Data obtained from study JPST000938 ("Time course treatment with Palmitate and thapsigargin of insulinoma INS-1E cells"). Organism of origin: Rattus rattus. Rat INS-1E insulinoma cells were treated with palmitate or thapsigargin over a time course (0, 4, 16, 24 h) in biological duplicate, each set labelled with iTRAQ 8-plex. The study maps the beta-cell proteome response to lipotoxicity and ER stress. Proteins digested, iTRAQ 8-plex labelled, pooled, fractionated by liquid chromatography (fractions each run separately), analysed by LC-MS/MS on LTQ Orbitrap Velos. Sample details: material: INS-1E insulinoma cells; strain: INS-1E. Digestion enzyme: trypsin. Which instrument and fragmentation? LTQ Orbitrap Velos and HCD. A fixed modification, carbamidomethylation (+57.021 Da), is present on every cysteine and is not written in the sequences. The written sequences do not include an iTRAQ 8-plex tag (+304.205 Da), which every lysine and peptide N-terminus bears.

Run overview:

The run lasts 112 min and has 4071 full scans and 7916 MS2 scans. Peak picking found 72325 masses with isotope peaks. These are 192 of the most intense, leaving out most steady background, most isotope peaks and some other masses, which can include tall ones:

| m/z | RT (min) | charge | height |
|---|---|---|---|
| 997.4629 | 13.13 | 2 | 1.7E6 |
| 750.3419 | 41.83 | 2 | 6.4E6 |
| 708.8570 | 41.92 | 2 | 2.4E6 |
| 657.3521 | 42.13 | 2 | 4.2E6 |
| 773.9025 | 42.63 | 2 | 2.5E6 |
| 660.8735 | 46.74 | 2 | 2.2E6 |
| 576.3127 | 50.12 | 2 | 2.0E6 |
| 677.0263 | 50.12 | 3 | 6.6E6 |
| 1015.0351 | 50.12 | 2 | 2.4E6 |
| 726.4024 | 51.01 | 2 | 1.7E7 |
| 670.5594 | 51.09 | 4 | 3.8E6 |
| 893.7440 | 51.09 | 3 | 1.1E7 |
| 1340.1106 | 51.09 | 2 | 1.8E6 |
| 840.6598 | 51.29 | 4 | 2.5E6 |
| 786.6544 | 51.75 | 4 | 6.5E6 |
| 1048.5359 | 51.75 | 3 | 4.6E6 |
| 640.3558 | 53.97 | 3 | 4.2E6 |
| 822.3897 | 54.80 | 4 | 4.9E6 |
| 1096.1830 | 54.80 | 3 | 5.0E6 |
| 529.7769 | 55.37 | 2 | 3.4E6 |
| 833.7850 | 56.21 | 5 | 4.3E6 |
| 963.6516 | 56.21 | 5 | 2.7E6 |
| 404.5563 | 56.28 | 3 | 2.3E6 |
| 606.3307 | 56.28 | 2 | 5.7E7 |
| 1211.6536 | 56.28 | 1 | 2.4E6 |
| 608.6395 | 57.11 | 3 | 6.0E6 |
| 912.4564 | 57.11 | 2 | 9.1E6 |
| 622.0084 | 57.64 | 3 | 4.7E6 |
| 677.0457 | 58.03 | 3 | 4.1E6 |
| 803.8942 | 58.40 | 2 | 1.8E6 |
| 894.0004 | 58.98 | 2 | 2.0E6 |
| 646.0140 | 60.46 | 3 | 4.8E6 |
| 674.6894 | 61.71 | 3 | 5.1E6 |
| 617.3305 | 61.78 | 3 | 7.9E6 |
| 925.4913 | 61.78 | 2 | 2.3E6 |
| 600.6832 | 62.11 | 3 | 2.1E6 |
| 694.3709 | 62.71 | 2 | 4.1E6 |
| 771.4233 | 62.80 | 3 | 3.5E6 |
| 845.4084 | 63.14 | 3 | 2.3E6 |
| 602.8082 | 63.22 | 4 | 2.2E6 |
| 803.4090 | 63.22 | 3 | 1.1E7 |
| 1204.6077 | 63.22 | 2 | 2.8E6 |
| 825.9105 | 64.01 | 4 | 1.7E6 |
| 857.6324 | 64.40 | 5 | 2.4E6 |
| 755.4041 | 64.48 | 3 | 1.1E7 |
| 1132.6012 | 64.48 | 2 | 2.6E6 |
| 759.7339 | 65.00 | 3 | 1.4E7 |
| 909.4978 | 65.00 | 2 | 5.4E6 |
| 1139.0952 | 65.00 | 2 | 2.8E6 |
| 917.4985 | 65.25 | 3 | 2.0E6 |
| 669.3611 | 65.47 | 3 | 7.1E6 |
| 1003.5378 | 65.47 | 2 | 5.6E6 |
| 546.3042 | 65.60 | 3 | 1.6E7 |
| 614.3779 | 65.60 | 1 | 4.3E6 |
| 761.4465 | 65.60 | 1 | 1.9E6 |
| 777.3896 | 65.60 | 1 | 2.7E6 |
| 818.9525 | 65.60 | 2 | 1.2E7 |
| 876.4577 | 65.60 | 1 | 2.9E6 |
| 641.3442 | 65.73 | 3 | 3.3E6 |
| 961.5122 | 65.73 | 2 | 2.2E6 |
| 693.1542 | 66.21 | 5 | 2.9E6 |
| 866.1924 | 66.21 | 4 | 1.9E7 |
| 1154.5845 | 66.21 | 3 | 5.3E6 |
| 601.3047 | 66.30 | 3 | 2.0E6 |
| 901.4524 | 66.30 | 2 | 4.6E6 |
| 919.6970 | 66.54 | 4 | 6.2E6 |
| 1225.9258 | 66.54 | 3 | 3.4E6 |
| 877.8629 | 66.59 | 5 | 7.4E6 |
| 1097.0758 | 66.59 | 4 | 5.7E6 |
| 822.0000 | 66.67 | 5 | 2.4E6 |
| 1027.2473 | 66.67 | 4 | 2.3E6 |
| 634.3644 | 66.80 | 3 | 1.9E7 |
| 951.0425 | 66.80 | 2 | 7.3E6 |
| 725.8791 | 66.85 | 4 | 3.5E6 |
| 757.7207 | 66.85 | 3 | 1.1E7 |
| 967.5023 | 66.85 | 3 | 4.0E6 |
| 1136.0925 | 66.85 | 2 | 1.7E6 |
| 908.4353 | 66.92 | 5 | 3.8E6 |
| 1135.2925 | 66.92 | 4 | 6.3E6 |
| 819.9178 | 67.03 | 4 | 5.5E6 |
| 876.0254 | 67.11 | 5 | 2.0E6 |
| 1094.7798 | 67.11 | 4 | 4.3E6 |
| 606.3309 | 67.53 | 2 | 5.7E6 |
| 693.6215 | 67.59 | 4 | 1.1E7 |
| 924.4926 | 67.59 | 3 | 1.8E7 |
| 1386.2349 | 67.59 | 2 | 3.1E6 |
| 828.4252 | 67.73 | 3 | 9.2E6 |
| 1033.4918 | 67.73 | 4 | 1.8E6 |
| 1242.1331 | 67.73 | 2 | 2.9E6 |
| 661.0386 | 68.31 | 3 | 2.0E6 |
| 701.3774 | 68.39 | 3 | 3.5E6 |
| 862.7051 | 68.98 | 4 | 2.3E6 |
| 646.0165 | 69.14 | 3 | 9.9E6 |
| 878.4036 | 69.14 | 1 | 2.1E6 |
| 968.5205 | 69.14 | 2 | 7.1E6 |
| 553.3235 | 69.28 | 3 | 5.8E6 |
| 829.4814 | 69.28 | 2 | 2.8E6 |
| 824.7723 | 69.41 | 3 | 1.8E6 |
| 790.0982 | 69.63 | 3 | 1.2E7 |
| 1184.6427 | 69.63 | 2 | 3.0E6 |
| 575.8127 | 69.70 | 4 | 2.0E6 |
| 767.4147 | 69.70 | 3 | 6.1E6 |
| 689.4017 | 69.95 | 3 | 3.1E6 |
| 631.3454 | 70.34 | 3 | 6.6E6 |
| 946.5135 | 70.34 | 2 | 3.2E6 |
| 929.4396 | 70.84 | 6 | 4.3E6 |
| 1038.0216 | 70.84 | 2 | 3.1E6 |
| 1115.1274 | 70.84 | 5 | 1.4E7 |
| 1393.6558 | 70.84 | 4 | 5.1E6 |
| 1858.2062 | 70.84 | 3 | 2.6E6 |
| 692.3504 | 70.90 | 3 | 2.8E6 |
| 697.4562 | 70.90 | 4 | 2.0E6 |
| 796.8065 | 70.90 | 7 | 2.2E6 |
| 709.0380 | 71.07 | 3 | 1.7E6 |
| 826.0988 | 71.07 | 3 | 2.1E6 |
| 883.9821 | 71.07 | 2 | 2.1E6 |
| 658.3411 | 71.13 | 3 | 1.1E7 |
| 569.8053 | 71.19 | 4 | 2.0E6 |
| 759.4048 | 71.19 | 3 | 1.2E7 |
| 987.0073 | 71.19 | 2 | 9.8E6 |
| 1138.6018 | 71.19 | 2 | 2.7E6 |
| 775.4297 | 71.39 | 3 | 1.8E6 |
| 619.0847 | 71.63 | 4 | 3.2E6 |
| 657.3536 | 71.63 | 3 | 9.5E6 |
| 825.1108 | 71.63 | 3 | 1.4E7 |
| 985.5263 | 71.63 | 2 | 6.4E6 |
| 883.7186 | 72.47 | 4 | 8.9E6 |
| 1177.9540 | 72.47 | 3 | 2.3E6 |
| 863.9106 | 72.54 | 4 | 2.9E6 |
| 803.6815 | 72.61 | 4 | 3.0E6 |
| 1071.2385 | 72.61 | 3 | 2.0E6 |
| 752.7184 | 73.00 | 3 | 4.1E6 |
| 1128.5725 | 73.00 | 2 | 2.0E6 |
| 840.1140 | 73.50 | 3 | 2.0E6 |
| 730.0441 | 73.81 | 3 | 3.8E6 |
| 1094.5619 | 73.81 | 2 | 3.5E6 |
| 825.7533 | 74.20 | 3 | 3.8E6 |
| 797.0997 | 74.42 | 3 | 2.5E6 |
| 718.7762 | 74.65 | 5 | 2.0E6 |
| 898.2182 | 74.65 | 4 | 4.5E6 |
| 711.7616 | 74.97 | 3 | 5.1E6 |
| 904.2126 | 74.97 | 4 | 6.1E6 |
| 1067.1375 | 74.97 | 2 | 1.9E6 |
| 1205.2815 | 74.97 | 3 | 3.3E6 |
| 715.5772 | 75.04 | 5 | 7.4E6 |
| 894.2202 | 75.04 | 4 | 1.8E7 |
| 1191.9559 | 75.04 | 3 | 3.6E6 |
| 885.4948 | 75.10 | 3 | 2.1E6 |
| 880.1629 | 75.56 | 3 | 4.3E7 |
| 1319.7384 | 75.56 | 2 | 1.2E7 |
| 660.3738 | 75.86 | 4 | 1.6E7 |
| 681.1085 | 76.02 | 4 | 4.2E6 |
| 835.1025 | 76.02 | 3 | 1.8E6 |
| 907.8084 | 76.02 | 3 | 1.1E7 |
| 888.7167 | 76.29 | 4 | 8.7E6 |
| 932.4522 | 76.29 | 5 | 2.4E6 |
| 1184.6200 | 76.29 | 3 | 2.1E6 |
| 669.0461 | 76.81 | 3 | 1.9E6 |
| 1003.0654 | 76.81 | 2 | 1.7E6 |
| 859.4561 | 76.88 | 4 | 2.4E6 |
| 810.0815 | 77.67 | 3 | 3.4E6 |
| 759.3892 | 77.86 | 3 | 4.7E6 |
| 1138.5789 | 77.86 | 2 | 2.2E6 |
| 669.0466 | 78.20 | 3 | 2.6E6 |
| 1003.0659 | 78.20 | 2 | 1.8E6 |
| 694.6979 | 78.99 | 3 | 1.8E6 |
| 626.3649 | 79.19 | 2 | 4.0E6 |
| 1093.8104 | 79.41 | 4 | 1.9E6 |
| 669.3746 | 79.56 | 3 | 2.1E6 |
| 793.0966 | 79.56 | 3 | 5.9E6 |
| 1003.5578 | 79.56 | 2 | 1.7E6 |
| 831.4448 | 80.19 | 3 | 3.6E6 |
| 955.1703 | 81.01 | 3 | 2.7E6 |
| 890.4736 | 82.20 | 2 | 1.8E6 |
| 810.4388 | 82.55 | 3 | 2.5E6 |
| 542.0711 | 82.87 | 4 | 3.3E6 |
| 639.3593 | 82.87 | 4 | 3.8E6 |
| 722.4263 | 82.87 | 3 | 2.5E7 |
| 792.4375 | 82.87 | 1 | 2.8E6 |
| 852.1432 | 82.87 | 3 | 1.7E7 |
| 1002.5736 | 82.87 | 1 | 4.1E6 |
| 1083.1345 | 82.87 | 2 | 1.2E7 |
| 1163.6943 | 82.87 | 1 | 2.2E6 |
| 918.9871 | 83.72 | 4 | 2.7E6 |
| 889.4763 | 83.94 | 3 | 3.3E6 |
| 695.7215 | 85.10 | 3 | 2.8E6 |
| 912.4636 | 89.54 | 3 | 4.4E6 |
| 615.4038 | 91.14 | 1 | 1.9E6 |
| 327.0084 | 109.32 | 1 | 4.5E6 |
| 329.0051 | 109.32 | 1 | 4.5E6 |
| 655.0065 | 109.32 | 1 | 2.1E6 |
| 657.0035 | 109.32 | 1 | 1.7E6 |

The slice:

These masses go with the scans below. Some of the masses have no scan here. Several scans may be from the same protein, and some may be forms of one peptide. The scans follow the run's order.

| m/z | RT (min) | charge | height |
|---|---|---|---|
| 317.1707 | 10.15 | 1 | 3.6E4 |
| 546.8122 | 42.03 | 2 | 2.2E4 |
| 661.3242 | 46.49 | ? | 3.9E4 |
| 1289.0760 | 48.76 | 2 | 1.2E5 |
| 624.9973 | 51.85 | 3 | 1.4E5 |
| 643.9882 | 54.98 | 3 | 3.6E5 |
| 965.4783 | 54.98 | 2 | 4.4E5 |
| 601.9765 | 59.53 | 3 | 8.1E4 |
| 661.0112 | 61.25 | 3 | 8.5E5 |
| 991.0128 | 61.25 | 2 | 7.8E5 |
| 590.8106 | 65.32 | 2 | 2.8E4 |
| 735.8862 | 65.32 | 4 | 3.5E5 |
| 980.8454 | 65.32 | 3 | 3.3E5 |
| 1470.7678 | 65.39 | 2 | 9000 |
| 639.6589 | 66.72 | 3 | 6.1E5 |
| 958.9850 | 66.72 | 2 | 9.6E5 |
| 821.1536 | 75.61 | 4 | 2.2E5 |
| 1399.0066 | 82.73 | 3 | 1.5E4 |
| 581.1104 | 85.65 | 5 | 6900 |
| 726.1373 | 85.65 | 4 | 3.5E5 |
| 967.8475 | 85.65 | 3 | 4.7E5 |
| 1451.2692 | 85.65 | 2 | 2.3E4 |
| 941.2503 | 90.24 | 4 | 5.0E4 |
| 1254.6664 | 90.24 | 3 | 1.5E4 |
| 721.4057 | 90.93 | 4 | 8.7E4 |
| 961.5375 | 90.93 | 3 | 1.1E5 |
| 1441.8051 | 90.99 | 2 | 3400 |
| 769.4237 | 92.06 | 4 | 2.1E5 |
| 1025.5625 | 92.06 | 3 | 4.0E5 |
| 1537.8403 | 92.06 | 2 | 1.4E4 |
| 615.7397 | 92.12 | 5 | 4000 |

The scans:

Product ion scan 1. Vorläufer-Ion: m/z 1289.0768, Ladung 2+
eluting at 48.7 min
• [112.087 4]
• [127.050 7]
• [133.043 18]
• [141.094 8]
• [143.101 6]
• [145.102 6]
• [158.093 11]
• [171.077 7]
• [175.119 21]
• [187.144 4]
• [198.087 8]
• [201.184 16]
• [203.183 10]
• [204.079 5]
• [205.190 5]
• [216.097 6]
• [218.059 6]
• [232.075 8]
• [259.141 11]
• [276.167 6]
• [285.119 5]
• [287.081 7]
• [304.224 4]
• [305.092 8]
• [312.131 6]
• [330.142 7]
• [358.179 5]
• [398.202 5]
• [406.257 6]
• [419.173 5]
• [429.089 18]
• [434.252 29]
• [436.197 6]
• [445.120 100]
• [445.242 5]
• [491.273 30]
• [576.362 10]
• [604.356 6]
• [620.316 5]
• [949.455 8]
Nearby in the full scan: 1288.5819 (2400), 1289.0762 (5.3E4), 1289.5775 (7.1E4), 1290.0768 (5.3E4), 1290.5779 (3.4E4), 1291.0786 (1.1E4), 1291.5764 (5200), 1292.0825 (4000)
Call: EGICGSCAM(+15.99)NIN(+0.98)GGNTLACTR [medium, 75%]; else EGICGSCAM(+15.99)N(+0.98)INGGNTLACTR [very low, 10%]
From: Succinate dehydrogenase [ubiquinone] iron-sulfur subunit, mitochondrial (Sdhb, P21913, Rattus norvegicus)
Interpreted peaks (best match): imm(R-NH3) = 112.087; imm(C(cam)) = 133.043; y1-NH3 = 158.093; y1 = 175.119; y2-NH3 = 259.141; y2 = 276.167; internal CGS-H2O = 287.081; internal CGS = 305.092; internal GGNT = 330.142; a1 = 406.257; y3-NH3 = 419.173; b1 = 434.252; y3 = 436.197; b2 = 491.273; a3 = 576.362; b3 = 604.356; y5 = 620.316; y9 = 949.455

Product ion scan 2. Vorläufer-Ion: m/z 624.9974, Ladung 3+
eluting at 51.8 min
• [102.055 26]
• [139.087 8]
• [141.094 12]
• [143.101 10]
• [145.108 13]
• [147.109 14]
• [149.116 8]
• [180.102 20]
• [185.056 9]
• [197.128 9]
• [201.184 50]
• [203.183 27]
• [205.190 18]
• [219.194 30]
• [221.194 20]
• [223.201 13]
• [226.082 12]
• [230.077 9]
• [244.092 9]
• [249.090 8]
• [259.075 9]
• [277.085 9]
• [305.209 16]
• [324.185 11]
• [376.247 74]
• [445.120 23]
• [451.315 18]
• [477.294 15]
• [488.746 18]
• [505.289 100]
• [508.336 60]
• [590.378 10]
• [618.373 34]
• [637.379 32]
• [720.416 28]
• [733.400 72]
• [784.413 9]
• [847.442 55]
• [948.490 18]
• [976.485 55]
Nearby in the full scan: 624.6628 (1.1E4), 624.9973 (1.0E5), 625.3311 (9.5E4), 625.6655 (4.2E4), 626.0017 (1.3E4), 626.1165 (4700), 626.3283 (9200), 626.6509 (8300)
Call: AELDNELM(+15.99)EGK [high, 99%]
From: Serine/threonine-protein kinase PRP4 homolog (Prp4k, Q5RKH1, Rattus norvegicus)
Interpreted peaks: imm(E) = 102.055; internal NE-H2O = 226.082; internal DN = 230.077; internal NE = 244.092; internal M(+15.99)E-CO = 249.090; internal M(+15.99)E-H2O = 259.075; internal M(+15.99)E = 277.085; cleaved tag = 305.209; b1 = 376.247; y1 = 451.315; a2 = 477.294; b2 = 505.289; y2 = 508.336; a3 = 590.378; b3 = 618.373; y3 = 637.379; y4-CH4SO = 720.416; b4 = 733.400; y4 = 784.413; b5 = 847.442; a6 = 948.490; b6 = 976.485

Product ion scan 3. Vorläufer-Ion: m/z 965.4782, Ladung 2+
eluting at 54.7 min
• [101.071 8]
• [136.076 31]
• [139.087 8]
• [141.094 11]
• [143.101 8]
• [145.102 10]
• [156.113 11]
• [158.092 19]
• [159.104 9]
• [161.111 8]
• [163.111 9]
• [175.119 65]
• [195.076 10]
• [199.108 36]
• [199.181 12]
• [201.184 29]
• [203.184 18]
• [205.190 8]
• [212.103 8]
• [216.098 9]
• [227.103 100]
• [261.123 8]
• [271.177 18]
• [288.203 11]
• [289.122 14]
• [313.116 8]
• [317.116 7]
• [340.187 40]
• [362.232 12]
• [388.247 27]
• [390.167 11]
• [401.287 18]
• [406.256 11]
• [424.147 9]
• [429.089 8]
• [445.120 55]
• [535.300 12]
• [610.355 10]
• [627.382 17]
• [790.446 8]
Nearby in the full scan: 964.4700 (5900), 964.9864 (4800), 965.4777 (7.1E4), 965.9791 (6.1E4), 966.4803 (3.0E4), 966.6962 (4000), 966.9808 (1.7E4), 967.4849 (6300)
Call: TEM(+15.99)QDNTYPEILR [high, 99%]
From: ATP-dependent RNA helicase DHX15 (Dhx15, A0A8I5ZT94, Rattus norvegicus)
Interpreted peaks: imm(Q) = 101.071; imm(Y) = 136.076; y1-NH3 = 158.092; y1 = 175.119; y2-NH3 = 271.177; y2 = 288.203; internal PEI = 340.187; internal YPE = 390.167; y3 = 401.287; b1 = 406.256; b2 = 535.300; y5-NH3 = 610.355; y5 = 627.382; y6 = 790.446

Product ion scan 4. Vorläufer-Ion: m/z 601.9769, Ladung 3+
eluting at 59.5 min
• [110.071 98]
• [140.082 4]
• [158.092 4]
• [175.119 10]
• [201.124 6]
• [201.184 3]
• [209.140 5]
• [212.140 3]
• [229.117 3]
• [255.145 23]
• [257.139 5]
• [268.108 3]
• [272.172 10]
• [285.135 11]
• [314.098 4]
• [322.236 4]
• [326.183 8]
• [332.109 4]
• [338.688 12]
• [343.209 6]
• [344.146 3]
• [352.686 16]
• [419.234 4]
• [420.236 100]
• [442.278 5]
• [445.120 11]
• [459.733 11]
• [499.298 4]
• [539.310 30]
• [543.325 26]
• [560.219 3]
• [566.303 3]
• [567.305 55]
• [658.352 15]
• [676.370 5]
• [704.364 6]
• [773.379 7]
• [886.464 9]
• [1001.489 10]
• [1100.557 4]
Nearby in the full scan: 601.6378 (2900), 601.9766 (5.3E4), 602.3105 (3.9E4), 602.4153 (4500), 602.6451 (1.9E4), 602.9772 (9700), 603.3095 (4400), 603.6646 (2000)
Call: DFHVDLDDTVAPR [high, 99%]
From: DNA topoisomerase 2-alpha (Top2a, P41516, Rattus norvegicus)
Interpreted peaks: imm(H) = 110.071; y1-NH3 = 158.092; y1 = 175.119; internal TV = 201.124; internal DL = 229.117; y2-NH3 = 255.145; internal FH-CO = 257.139; y2 = 272.172; internal FH = 285.135; internal DDT-H2O = 314.098; y3-NH3 = 326.183; internal DDT = 332.109; y3 = 343.209; internal DLD = 344.146; b3++ = 352.686; b1 = 420.236; y4 = 442.278; b5++ = 459.733; a2 = 539.310; y5 = 543.325; b2 = 567.305; y6 = 658.352; a3 = 676.370; b3 = 704.364; y7 = 773.379; y8 = 886.464; y9 = 1001.489; y10 = 1100.557

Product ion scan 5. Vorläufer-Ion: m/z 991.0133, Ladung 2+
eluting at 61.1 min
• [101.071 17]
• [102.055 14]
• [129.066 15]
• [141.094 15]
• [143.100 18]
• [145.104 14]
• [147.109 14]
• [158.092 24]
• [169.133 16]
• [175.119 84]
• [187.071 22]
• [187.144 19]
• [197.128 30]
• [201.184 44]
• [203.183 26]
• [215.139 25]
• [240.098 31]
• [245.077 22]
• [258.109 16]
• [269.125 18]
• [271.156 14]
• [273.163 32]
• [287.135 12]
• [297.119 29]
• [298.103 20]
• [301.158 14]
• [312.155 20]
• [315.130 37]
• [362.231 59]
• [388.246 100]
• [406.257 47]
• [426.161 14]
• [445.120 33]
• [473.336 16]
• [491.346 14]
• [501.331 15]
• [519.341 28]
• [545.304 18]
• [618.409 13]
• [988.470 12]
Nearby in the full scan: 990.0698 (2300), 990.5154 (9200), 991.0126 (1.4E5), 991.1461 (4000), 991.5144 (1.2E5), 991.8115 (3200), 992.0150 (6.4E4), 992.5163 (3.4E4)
Call: TLVM(+15.99)LDEQGEQLER [fairly high, 90%]
From: Synaptosomal-associated protein 25 (Snap25, P60881, Rattus norvegicus)
Interpreted peaks: imm(Q) = 101.071; imm(E) = 102.055; y1-NH3 = 158.092; y1 = 175.119; y2-NH3 = 287.135; internal EQG-H2O = 297.119; internal EQG = 315.130; b1 = 406.257; a2 = 491.346; b2-H2O = 501.331; b2 = 519.341; y4 = 545.304; b3 = 618.409; y8 = 988.470

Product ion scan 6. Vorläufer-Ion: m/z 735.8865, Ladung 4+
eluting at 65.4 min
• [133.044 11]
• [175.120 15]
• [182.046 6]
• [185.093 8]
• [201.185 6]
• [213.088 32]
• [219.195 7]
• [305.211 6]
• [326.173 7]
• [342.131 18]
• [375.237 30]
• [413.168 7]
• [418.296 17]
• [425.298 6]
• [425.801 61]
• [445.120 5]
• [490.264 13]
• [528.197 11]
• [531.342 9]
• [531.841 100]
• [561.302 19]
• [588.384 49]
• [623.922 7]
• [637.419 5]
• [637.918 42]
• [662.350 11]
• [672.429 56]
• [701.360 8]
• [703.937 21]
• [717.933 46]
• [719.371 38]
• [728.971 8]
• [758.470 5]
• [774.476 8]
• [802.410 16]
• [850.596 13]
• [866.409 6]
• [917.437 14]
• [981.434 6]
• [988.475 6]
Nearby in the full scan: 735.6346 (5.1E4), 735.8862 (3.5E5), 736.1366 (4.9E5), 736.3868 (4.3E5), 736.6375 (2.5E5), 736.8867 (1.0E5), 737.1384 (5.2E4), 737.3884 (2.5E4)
Call: LKPDIVCIPDEADM(+15.99)GTADSLR [high, 99%]
From: Translation initiation factor eIF2B subunit gamma (Eif2b3, P70541, Rattus norvegicus)
Interpreted peaks: imm(C(cam)) = 133.044; y1 = 175.120; internal PD-CO = 185.093; internal PD = 213.088; cleaved tag = 305.211; internal PDI = 326.173; internal PDE = 342.131; y3 = 375.237; internal PDEA = 413.168; b1 = 418.296; b2++ = 425.801; y4 = 490.264; internal PDEAD = 528.197; b4++ = 531.841; y5 = 561.302; b5++ = 588.384; b6++ = 637.918; y6 = 662.350; y7-H2O = 701.360; b7++ = 717.933; y7 = 719.371; internal KPDI = 758.470; b8++ = 774.476; y8-CH4SO = 802.410; b2 = 850.596; y8 = 866.409; y9-CH4SO = 917.437; y9 = 981.434; y10-CH4SO = 988.475

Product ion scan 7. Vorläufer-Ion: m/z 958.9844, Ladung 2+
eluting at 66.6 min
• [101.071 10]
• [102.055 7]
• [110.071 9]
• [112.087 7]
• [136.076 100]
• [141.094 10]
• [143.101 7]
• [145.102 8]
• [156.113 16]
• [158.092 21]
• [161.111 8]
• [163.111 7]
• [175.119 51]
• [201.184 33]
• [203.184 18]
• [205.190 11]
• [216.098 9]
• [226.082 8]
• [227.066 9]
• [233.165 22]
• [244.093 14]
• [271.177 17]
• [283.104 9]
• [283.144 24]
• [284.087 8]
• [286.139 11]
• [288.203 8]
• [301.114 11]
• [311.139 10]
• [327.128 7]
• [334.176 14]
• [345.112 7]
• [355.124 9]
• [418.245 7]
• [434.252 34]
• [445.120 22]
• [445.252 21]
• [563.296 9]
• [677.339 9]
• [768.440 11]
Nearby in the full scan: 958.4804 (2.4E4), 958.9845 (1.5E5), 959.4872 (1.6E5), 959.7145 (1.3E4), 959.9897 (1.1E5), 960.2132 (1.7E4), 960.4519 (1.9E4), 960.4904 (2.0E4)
Call: EENTGAQDGLYFLR [fairly high, 90%]
From: Intelectin 1 (Galactofuranose binding) (Itln1, Q499T8, Rattus norvegicus)
Interpreted peaks: imm(Q) = 101.071; imm(E) = 102.055; imm(R-NH3) = 112.087; imm(Y) = 136.076; y1-NH3 = 158.092; y1 = 175.119; internal NT = 216.098; internal EN-H2O = 226.082; internal EN = 244.093; y2-NH3 = 271.177; internal YF-CO = 283.144; internal DGL = 286.139; y2 = 288.203; internal QDG = 301.114; internal YF = 311.139; internal GLY = 334.176; y3-NH3 = 418.245; b1 = 434.252; b2 = 563.296; b3 = 677.339; y6 = 768.440

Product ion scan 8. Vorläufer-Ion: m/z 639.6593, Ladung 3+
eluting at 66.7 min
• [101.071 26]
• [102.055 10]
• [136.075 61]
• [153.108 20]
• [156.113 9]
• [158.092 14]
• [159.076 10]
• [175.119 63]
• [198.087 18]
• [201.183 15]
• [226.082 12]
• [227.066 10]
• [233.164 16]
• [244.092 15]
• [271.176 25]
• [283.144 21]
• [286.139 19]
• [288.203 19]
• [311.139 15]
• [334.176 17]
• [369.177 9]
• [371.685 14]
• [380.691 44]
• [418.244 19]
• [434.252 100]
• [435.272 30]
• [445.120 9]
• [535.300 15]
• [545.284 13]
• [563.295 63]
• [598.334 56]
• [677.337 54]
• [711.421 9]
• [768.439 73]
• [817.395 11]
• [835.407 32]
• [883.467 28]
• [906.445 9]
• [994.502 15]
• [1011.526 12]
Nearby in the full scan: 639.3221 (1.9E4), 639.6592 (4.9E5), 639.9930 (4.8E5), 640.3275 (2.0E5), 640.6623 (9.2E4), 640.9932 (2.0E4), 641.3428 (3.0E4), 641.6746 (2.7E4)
Same neutral mass as scan 7, in a different charge state and at about the same time. The peaks in common include scan 7's b1, b2, b3, y1, y2 and y6.
Call: EENTGAQDGLYFLR [high, 99%]
From: Intelectin 1 (Galactofuranose binding) (Itln1, Q499T8, Rattus norvegicus)
Interpreted peaks: imm(Q) = 101.071; imm(E) = 102.055; imm(Y) = 136.075; y1-NH3 = 158.092; internal TG = 159.076; y1 = 175.119; internal EN-H2O = 226.082; internal EN = 244.092; y2-NH3 = 271.176; internal YF-CO = 283.144; internal DGL = 286.139; y2 = 288.203; internal YF = 311.139; internal GLY = 334.176; y3-NH3 = 418.244; b1 = 434.252; y3 = 435.272; a2 = 535.300; b2-H2O = 545.284; b2 = 563.295; y4 = 598.334; b3 = 677.337; y5 = 711.421; y6 = 768.439; b5-H2O = 817.395; b5 = 835.407; y7 = 883.467; b6 = 906.445; y8-NH3 = 994.502; y8 = 1011.526

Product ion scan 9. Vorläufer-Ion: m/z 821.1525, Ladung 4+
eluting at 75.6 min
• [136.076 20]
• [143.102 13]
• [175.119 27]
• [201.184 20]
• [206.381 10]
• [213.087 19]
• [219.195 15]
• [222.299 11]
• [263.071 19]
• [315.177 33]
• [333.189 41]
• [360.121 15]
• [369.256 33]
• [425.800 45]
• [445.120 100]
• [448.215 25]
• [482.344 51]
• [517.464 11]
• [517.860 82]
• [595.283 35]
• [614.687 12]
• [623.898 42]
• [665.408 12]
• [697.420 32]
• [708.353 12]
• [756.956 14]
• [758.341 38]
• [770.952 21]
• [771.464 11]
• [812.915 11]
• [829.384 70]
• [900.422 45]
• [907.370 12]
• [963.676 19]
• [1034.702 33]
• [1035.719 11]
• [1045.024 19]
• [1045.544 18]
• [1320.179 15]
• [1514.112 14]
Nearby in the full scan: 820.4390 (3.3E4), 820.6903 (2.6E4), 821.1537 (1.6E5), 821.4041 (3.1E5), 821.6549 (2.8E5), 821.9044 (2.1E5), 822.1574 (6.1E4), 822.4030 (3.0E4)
Call: KLLAPDM(+15.99)FTESDDM(+15.99)FAAYFDSAR [high, 99%]
From: Serine/threonine-protein kinase PRP4 homolog (Prp4k, Q5RKH1, Rattus norvegicus)
Interpreted peaks: imm(Y) = 136.076; y1 = 175.119; internal PD = 213.087; internal DM(+15.99) = 263.071; y3-H2O = 315.177; y3 = 333.189; internal PDM(+15.99) = 360.121; b1++ = 369.256; b2++ = 425.800; y4 = 448.215; b3++ = 482.344; b4++ = 517.860; y5 = 595.283; b6++ = 623.898; b7++ = 697.420; y6 = 758.341; b8++ = 770.952; b8++ isotope = 771.464; y7 = 829.384; y8 = 900.422; b3 = 963.676; b4 = 1034.702; b4 isotope = 1035.719

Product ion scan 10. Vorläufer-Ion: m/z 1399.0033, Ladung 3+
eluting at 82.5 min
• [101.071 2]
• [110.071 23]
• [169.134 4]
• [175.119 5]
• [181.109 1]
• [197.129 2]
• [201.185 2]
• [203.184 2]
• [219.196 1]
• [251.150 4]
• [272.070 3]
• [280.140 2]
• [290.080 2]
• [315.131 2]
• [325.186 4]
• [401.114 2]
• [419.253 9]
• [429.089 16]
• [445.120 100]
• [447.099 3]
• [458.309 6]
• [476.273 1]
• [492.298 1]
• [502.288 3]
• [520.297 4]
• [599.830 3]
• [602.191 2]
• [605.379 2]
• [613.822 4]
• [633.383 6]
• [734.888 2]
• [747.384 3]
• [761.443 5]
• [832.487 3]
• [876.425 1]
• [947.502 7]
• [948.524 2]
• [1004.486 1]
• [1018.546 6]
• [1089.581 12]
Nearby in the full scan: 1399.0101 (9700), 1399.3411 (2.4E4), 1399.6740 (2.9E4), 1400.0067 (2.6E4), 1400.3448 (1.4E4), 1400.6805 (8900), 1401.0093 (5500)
Call: NTLQADAAHLESGQPVQCESDVIM(+15.99)YIQECEGLIR [fairly high, 90%]
From: Microtubule-actin cross-linking factor 1 (Macf1, D3ZHV2, Rattus norvegicus)
Interpreted peaks: imm(Q) = 101.071; imm(H) = 110.071; y1 = 175.119; internal AAH = 280.140; internal QAD = 315.131; internal QPV = 325.186; b1 = 419.253; y4 = 458.309; a2 = 492.298; b2-H2O = 502.288; b2 = 520.297; b9++ = 613.822; b3 = 633.383; b11++ = 734.888; y6 = 747.384; b4 = 761.443; b5 = 832.487; y7 = 876.425; b6 = 947.502; y8 = 1004.486; b7 = 1018.546; b8 = 1089.581

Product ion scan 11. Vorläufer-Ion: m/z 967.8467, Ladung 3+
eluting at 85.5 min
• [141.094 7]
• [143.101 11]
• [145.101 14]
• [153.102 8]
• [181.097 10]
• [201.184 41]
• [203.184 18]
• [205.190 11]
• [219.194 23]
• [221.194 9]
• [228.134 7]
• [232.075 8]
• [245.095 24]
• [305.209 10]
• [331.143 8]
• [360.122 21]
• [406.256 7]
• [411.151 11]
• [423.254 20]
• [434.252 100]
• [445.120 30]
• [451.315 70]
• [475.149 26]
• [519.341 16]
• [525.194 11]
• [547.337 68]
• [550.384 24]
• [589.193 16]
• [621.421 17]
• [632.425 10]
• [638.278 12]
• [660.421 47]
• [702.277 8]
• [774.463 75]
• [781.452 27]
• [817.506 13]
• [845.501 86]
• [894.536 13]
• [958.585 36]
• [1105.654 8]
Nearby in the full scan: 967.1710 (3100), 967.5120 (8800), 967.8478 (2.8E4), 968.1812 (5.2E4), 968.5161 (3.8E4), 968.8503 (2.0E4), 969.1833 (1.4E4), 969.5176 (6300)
Call: ELLNALFSNPM(+15.99)DDNLICAVK [high, 99%]
From: Polyadenylate-binding protein-interacting protein 1 (Paip1, A0A0G2JVP5, Rattus norvegicus)
Interpreted peaks: internal LN = 228.134; internal CA = 232.075; internal PM(+15.99) = 245.095; cleaved tag = 305.209; internal CAV = 331.143; internal PM(+15.99)D = 360.122; a1 = 406.256; b1 = 434.252; y1 = 451.315; internal PM(+15.99)DD = 475.149; a2 = 519.341; b2 = 547.337; y2 = 550.384; internal PM(+15.99)DDN = 589.193; y3 = 621.421; a3 = 632.425; b3 = 660.421; internal PM(+15.99)DDNL = 702.277; b4 = 774.463; y4 = 781.452; a5 = 817.506; b5 = 845.501; y5 = 894.536; b6 = 958.585; b7 = 1105.654

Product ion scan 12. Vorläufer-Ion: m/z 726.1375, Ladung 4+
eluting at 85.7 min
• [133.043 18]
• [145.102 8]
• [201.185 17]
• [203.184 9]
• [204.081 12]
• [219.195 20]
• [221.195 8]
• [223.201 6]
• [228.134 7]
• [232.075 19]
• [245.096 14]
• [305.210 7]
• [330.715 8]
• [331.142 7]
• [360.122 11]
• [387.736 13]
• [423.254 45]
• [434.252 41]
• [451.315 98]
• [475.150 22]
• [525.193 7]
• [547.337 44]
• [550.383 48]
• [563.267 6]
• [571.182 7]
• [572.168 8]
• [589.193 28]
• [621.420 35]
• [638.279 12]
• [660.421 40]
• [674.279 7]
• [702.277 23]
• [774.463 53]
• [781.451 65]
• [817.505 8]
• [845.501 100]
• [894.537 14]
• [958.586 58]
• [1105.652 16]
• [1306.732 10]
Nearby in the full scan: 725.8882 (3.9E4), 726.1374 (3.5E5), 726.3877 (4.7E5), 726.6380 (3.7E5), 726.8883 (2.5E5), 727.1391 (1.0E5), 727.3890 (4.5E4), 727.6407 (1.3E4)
Same neutral mass as scan 11, in a different charge state and at about the same time. The peaks in common include scan 11's b5, b6, b7, y1, y2, y3, y4 and y5.
Call: ELLNALFSNPM(+15.99)DDNLICAVK [high, 99%]
From: Polyadenylate-binding protein-interacting protein 1 (Paip1, A0A0G2JVP5, Rattus norvegicus)
Interpreted peaks: imm(C(cam)) = 133.043; internal CA-CO = 204.081; internal LN = 228.134; internal CA = 232.075; internal PM(+15.99) = 245.096; cleaved tag = 305.210; internal CAV = 331.142; internal PM(+15.99)D = 360.122; b1 = 434.252; y1 = 451.315; internal PM(+15.99)DD = 475.150; b2 = 547.337; y2 = 550.383; internal PM(+15.99)DDN = 589.193; y3 = 621.420; b3 = 660.421; internal PM(+15.99)DDNL = 702.277; b4 = 774.463; y4 = 781.451; a5 = 817.505; b5 = 845.501; y5 = 894.537; b6 = 958.586; b7 = 1105.652; b9 = 1306.732

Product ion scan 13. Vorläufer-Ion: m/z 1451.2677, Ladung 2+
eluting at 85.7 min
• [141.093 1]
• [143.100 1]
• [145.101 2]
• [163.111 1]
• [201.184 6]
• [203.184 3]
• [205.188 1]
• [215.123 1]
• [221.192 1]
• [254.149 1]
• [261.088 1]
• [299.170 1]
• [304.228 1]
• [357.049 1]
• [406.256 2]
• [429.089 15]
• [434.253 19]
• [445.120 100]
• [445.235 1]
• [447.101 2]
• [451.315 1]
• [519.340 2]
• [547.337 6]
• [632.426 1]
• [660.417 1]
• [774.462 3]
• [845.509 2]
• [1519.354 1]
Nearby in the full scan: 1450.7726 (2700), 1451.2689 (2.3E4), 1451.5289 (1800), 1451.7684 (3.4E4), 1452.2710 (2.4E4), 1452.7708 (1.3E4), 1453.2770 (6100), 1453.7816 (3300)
The same neutral mass as scan 12, at another charge and at about the same time. Recurring here: that scan's b1, b2, b3, b4 and y1.
Call: ELLNALFSNPM(+15.99)DDNLICAVK [fairly high, 90%]
From: Polyadenylate-binding protein-interacting protein 1 (Paip1, A0A0G2JVP5, Rattus norvegicus)
Interpreted peaks: a1 = 406.256; b1 = 434.253; y1 = 451.315; a2 = 519.340; b2 = 547.337; a3 = 632.426; b3 = 660.417; b4 = 774.462

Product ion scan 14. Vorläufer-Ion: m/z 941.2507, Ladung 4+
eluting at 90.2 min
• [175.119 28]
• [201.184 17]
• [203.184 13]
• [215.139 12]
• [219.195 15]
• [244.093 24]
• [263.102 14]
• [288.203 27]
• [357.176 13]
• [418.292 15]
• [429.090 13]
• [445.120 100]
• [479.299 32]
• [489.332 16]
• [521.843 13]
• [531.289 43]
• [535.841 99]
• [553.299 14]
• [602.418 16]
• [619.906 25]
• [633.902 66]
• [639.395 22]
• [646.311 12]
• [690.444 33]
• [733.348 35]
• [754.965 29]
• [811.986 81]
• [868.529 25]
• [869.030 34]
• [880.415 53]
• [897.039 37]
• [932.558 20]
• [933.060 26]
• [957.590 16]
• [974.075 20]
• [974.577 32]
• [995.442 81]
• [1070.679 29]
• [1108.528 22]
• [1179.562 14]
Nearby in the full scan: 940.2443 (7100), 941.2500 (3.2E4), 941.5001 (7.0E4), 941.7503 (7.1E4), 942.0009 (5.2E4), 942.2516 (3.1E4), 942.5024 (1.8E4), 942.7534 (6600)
Call: GYKIPVIENLGATLDQFDAIDFSDNEIR [high, 99%]
From: Small nuclear ribonucleoprotein polypeptide A' (Snrpa1, A0A8I6AMZ5, Rattus norvegicus)
Interpreted peaks: y1 = 175.119; internal TL = 215.139; internal EN = 244.093; internal FD = 263.102; y2 = 288.203; internal IEN = 357.176; b3++ = 479.299; y4 = 531.289; b4++ = 535.841; internal PVIEN = 553.299; b6++ = 633.902; y5 = 646.311; b7++ = 690.444; y6 = 733.348; b8++ = 754.965; b9++ = 811.986; b10++ = 868.529; b10++ isotope = 869.030; y7 = 880.415; b11++ = 897.039; b12++ = 932.558; b12++ isotope = 933.060; b3 = 957.590; b13-H2O++ = 974.075; b13-NH3++ = 974.577; y8 = 995.442; b4 = 1070.679; y9 = 1108.528; y10 = 1179.562

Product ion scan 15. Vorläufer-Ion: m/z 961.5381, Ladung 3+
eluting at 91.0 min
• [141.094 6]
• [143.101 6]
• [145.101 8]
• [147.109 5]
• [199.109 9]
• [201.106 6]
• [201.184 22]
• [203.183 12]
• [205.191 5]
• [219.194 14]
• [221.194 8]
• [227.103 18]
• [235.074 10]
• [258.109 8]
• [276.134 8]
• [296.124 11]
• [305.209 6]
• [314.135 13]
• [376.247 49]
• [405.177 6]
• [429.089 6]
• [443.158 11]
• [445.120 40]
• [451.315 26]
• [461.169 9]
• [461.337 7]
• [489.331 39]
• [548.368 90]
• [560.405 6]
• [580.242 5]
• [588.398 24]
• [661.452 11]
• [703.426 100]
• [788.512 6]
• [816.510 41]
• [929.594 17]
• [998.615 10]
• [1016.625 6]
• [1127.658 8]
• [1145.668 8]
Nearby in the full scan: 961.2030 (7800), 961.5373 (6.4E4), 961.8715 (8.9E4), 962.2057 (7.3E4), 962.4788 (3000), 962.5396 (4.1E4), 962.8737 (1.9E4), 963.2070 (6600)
Call: ALVDILSEVPESM(+15.99)FQEILPK [high, 99%]
From: Myb-binding protein 1A (Mybbp1a, O35821, Rattus norvegicus)
Interpreted peaks: internal PE-CO = 199.109; internal PE = 227.103; internal SM(+15.99) = 235.074; internal QE = 258.109; internal FQ = 276.134; internal PES-H2O = 296.124; cleaved tag = 305.209; internal PES = 314.135; b1 = 376.247; internal FQE = 405.177; y1 = 451.315; internal PESM(+15.99) = 461.169; a2 = 461.337; b2 = 489.331; y2 = 548.368; a3 = 560.405; b3 = 588.398; y3 = 661.452; b4 = 703.426; a5 = 788.512; b5 = 816.510; b6 = 929.594; b7-H2O = 998.615; b7 = 1016.625; b8-H2O = 1127.658; b8 = 1145.668

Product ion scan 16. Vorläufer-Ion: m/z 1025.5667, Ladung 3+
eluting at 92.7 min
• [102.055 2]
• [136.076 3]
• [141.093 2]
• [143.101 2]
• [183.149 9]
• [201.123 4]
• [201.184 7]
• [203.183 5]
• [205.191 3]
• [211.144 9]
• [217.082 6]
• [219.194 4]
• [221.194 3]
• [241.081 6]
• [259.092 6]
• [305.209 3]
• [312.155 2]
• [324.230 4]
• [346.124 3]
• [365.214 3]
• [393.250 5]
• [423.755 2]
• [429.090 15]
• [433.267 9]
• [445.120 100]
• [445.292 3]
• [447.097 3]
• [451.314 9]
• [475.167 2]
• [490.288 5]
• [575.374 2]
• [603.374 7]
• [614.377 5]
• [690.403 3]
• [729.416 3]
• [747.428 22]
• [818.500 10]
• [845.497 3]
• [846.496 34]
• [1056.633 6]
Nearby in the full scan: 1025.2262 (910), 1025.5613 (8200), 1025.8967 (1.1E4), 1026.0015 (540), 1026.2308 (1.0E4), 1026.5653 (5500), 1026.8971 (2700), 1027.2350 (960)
Call: QGLSGVPILSEEELSLLDEFYK [fairly high, 90%]
From: Caprin-1 (Caprin1, Q5M9G3, Rattus norvegicus)
Interpreted peaks: imm(E) = 102.055; imm(Y) = 136.076; cleaved tag = 305.209; internal PIL = 324.230; internal SEE = 346.124; b1 = 433.267; y1 = 451.314; internal SEEE = 475.167; b2 = 490.288; a3 = 575.374; b3 = 603.374; y2 = 614.377; b4 = 690.403; b5-H2O = 729.416; b5 = 747.428; a6 = 818.500; b6 = 846.496; b8 = 1056.633

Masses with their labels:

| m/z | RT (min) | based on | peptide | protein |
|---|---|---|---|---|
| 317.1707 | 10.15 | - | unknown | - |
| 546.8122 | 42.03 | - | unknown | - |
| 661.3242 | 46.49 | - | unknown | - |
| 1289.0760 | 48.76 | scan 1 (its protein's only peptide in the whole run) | EGICGSCAM(+15.99)NIN(+0.98)GGNTLACTR (uncertain) | Sdhb (rests on one peptide) |
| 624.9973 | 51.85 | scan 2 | AELDNELM(+15.99)EGK | Prp4k |
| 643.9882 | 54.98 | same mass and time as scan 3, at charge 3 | TEM(+15.99)QDNTYPEILR | Dhx15 |
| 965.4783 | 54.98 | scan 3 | TEM(+15.99)QDNTYPEILR | Dhx15 |
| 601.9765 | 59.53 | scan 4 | DFHVDLDDTVAPR | Top2a |
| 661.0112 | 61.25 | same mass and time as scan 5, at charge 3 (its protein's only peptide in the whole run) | TLVM(+15.99)LDEQGEQLER | Snap25 (rests on one peptide) |
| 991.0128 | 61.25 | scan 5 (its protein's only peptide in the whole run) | TLVM(+15.99)LDEQGEQLER | Snap25 (rests on one peptide) |
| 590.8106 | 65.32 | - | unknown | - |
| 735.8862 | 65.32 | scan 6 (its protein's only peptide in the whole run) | LKPDIVCIPDEADM(+15.99)GTADSLR | Eif2b3 (rests on one peptide) |
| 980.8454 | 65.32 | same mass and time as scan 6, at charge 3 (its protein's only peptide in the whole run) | LKPDIVCIPDEADM(+15.99)GTADSLR | Eif2b3 (rests on one peptide) |
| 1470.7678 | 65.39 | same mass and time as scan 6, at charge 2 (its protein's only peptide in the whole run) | LKPDIVCIPDEADM(+15.99)GTADSLR | Eif2b3 (rests on one peptide) |
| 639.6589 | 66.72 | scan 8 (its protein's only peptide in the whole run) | EENTGAQDGLYFLR | Itln1 (rests on one peptide) |
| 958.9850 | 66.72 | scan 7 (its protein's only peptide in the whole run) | EENTGAQDGLYFLR | Itln1 (rests on one peptide) |
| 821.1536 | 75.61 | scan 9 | KLLAPDM(+15.99)FTESDDM(+15.99)FAAYFDSAR | Prp4k |
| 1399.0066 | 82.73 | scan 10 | NTLQADAAHLESGQPVQCESDVIM(+15.99)YIQECEGLIR | Macf1 |
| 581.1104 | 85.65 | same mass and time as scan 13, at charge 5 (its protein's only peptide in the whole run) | ELLNALFSNPM(+15.99)DDNLICAVK | Paip1 (rests on one peptide) |
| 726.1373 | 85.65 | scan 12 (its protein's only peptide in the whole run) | ELLNALFSNPM(+15.99)DDNLICAVK | Paip1 (rests on one peptide) |
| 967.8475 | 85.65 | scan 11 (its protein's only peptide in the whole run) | ELLNALFSNPM(+15.99)DDNLICAVK | Paip1 (rests on one peptide) |
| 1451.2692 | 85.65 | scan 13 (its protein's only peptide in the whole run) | ELLNALFSNPM(+15.99)DDNLICAVK | Paip1 (rests on one peptide) |
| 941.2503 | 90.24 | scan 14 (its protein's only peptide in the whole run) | GYKIPVIENLGATLDQFDAIDFSDNEIR | Snrpa1 (rests on one peptide) |
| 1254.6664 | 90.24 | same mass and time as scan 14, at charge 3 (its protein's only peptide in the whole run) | GYKIPVIENLGATLDQFDAIDFSDNEIR | Snrpa1 (rests on one peptide) |
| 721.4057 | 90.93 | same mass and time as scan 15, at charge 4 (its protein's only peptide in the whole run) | ALVDILSEVPESM(+15.99)FQEILPK | Mybbp1a (rests on one peptide) |
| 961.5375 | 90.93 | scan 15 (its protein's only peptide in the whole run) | ALVDILSEVPESM(+15.99)FQEILPK | Mybbp1a (rests on one peptide) |
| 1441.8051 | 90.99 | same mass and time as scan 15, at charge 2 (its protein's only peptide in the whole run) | ALVDILSEVPESM(+15.99)FQEILPK | Mybbp1a (rests on one peptide) |
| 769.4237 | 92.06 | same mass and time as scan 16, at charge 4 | QGLSGVPILSEEELSLLDEFYK | Caprin1 |
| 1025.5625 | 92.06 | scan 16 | QGLSGVPILSEEELSLLDEFYK | Caprin1 |
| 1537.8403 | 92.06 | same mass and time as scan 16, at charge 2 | QGLSGVPILSEEELSLLDEFYK | Caprin1 |
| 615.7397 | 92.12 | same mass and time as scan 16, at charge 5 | QGLSGVPILSEEELSLLDEFYK | Caprin1 |

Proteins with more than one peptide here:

- Scans 2 and 9: 2 peptides of Serine/threonine-protein kinase PRP4 homolog (Prp4k, Q5RKH1, Rattus norvegicus). These scans cover residues 119-129 and 626-648 of its 1007 residues.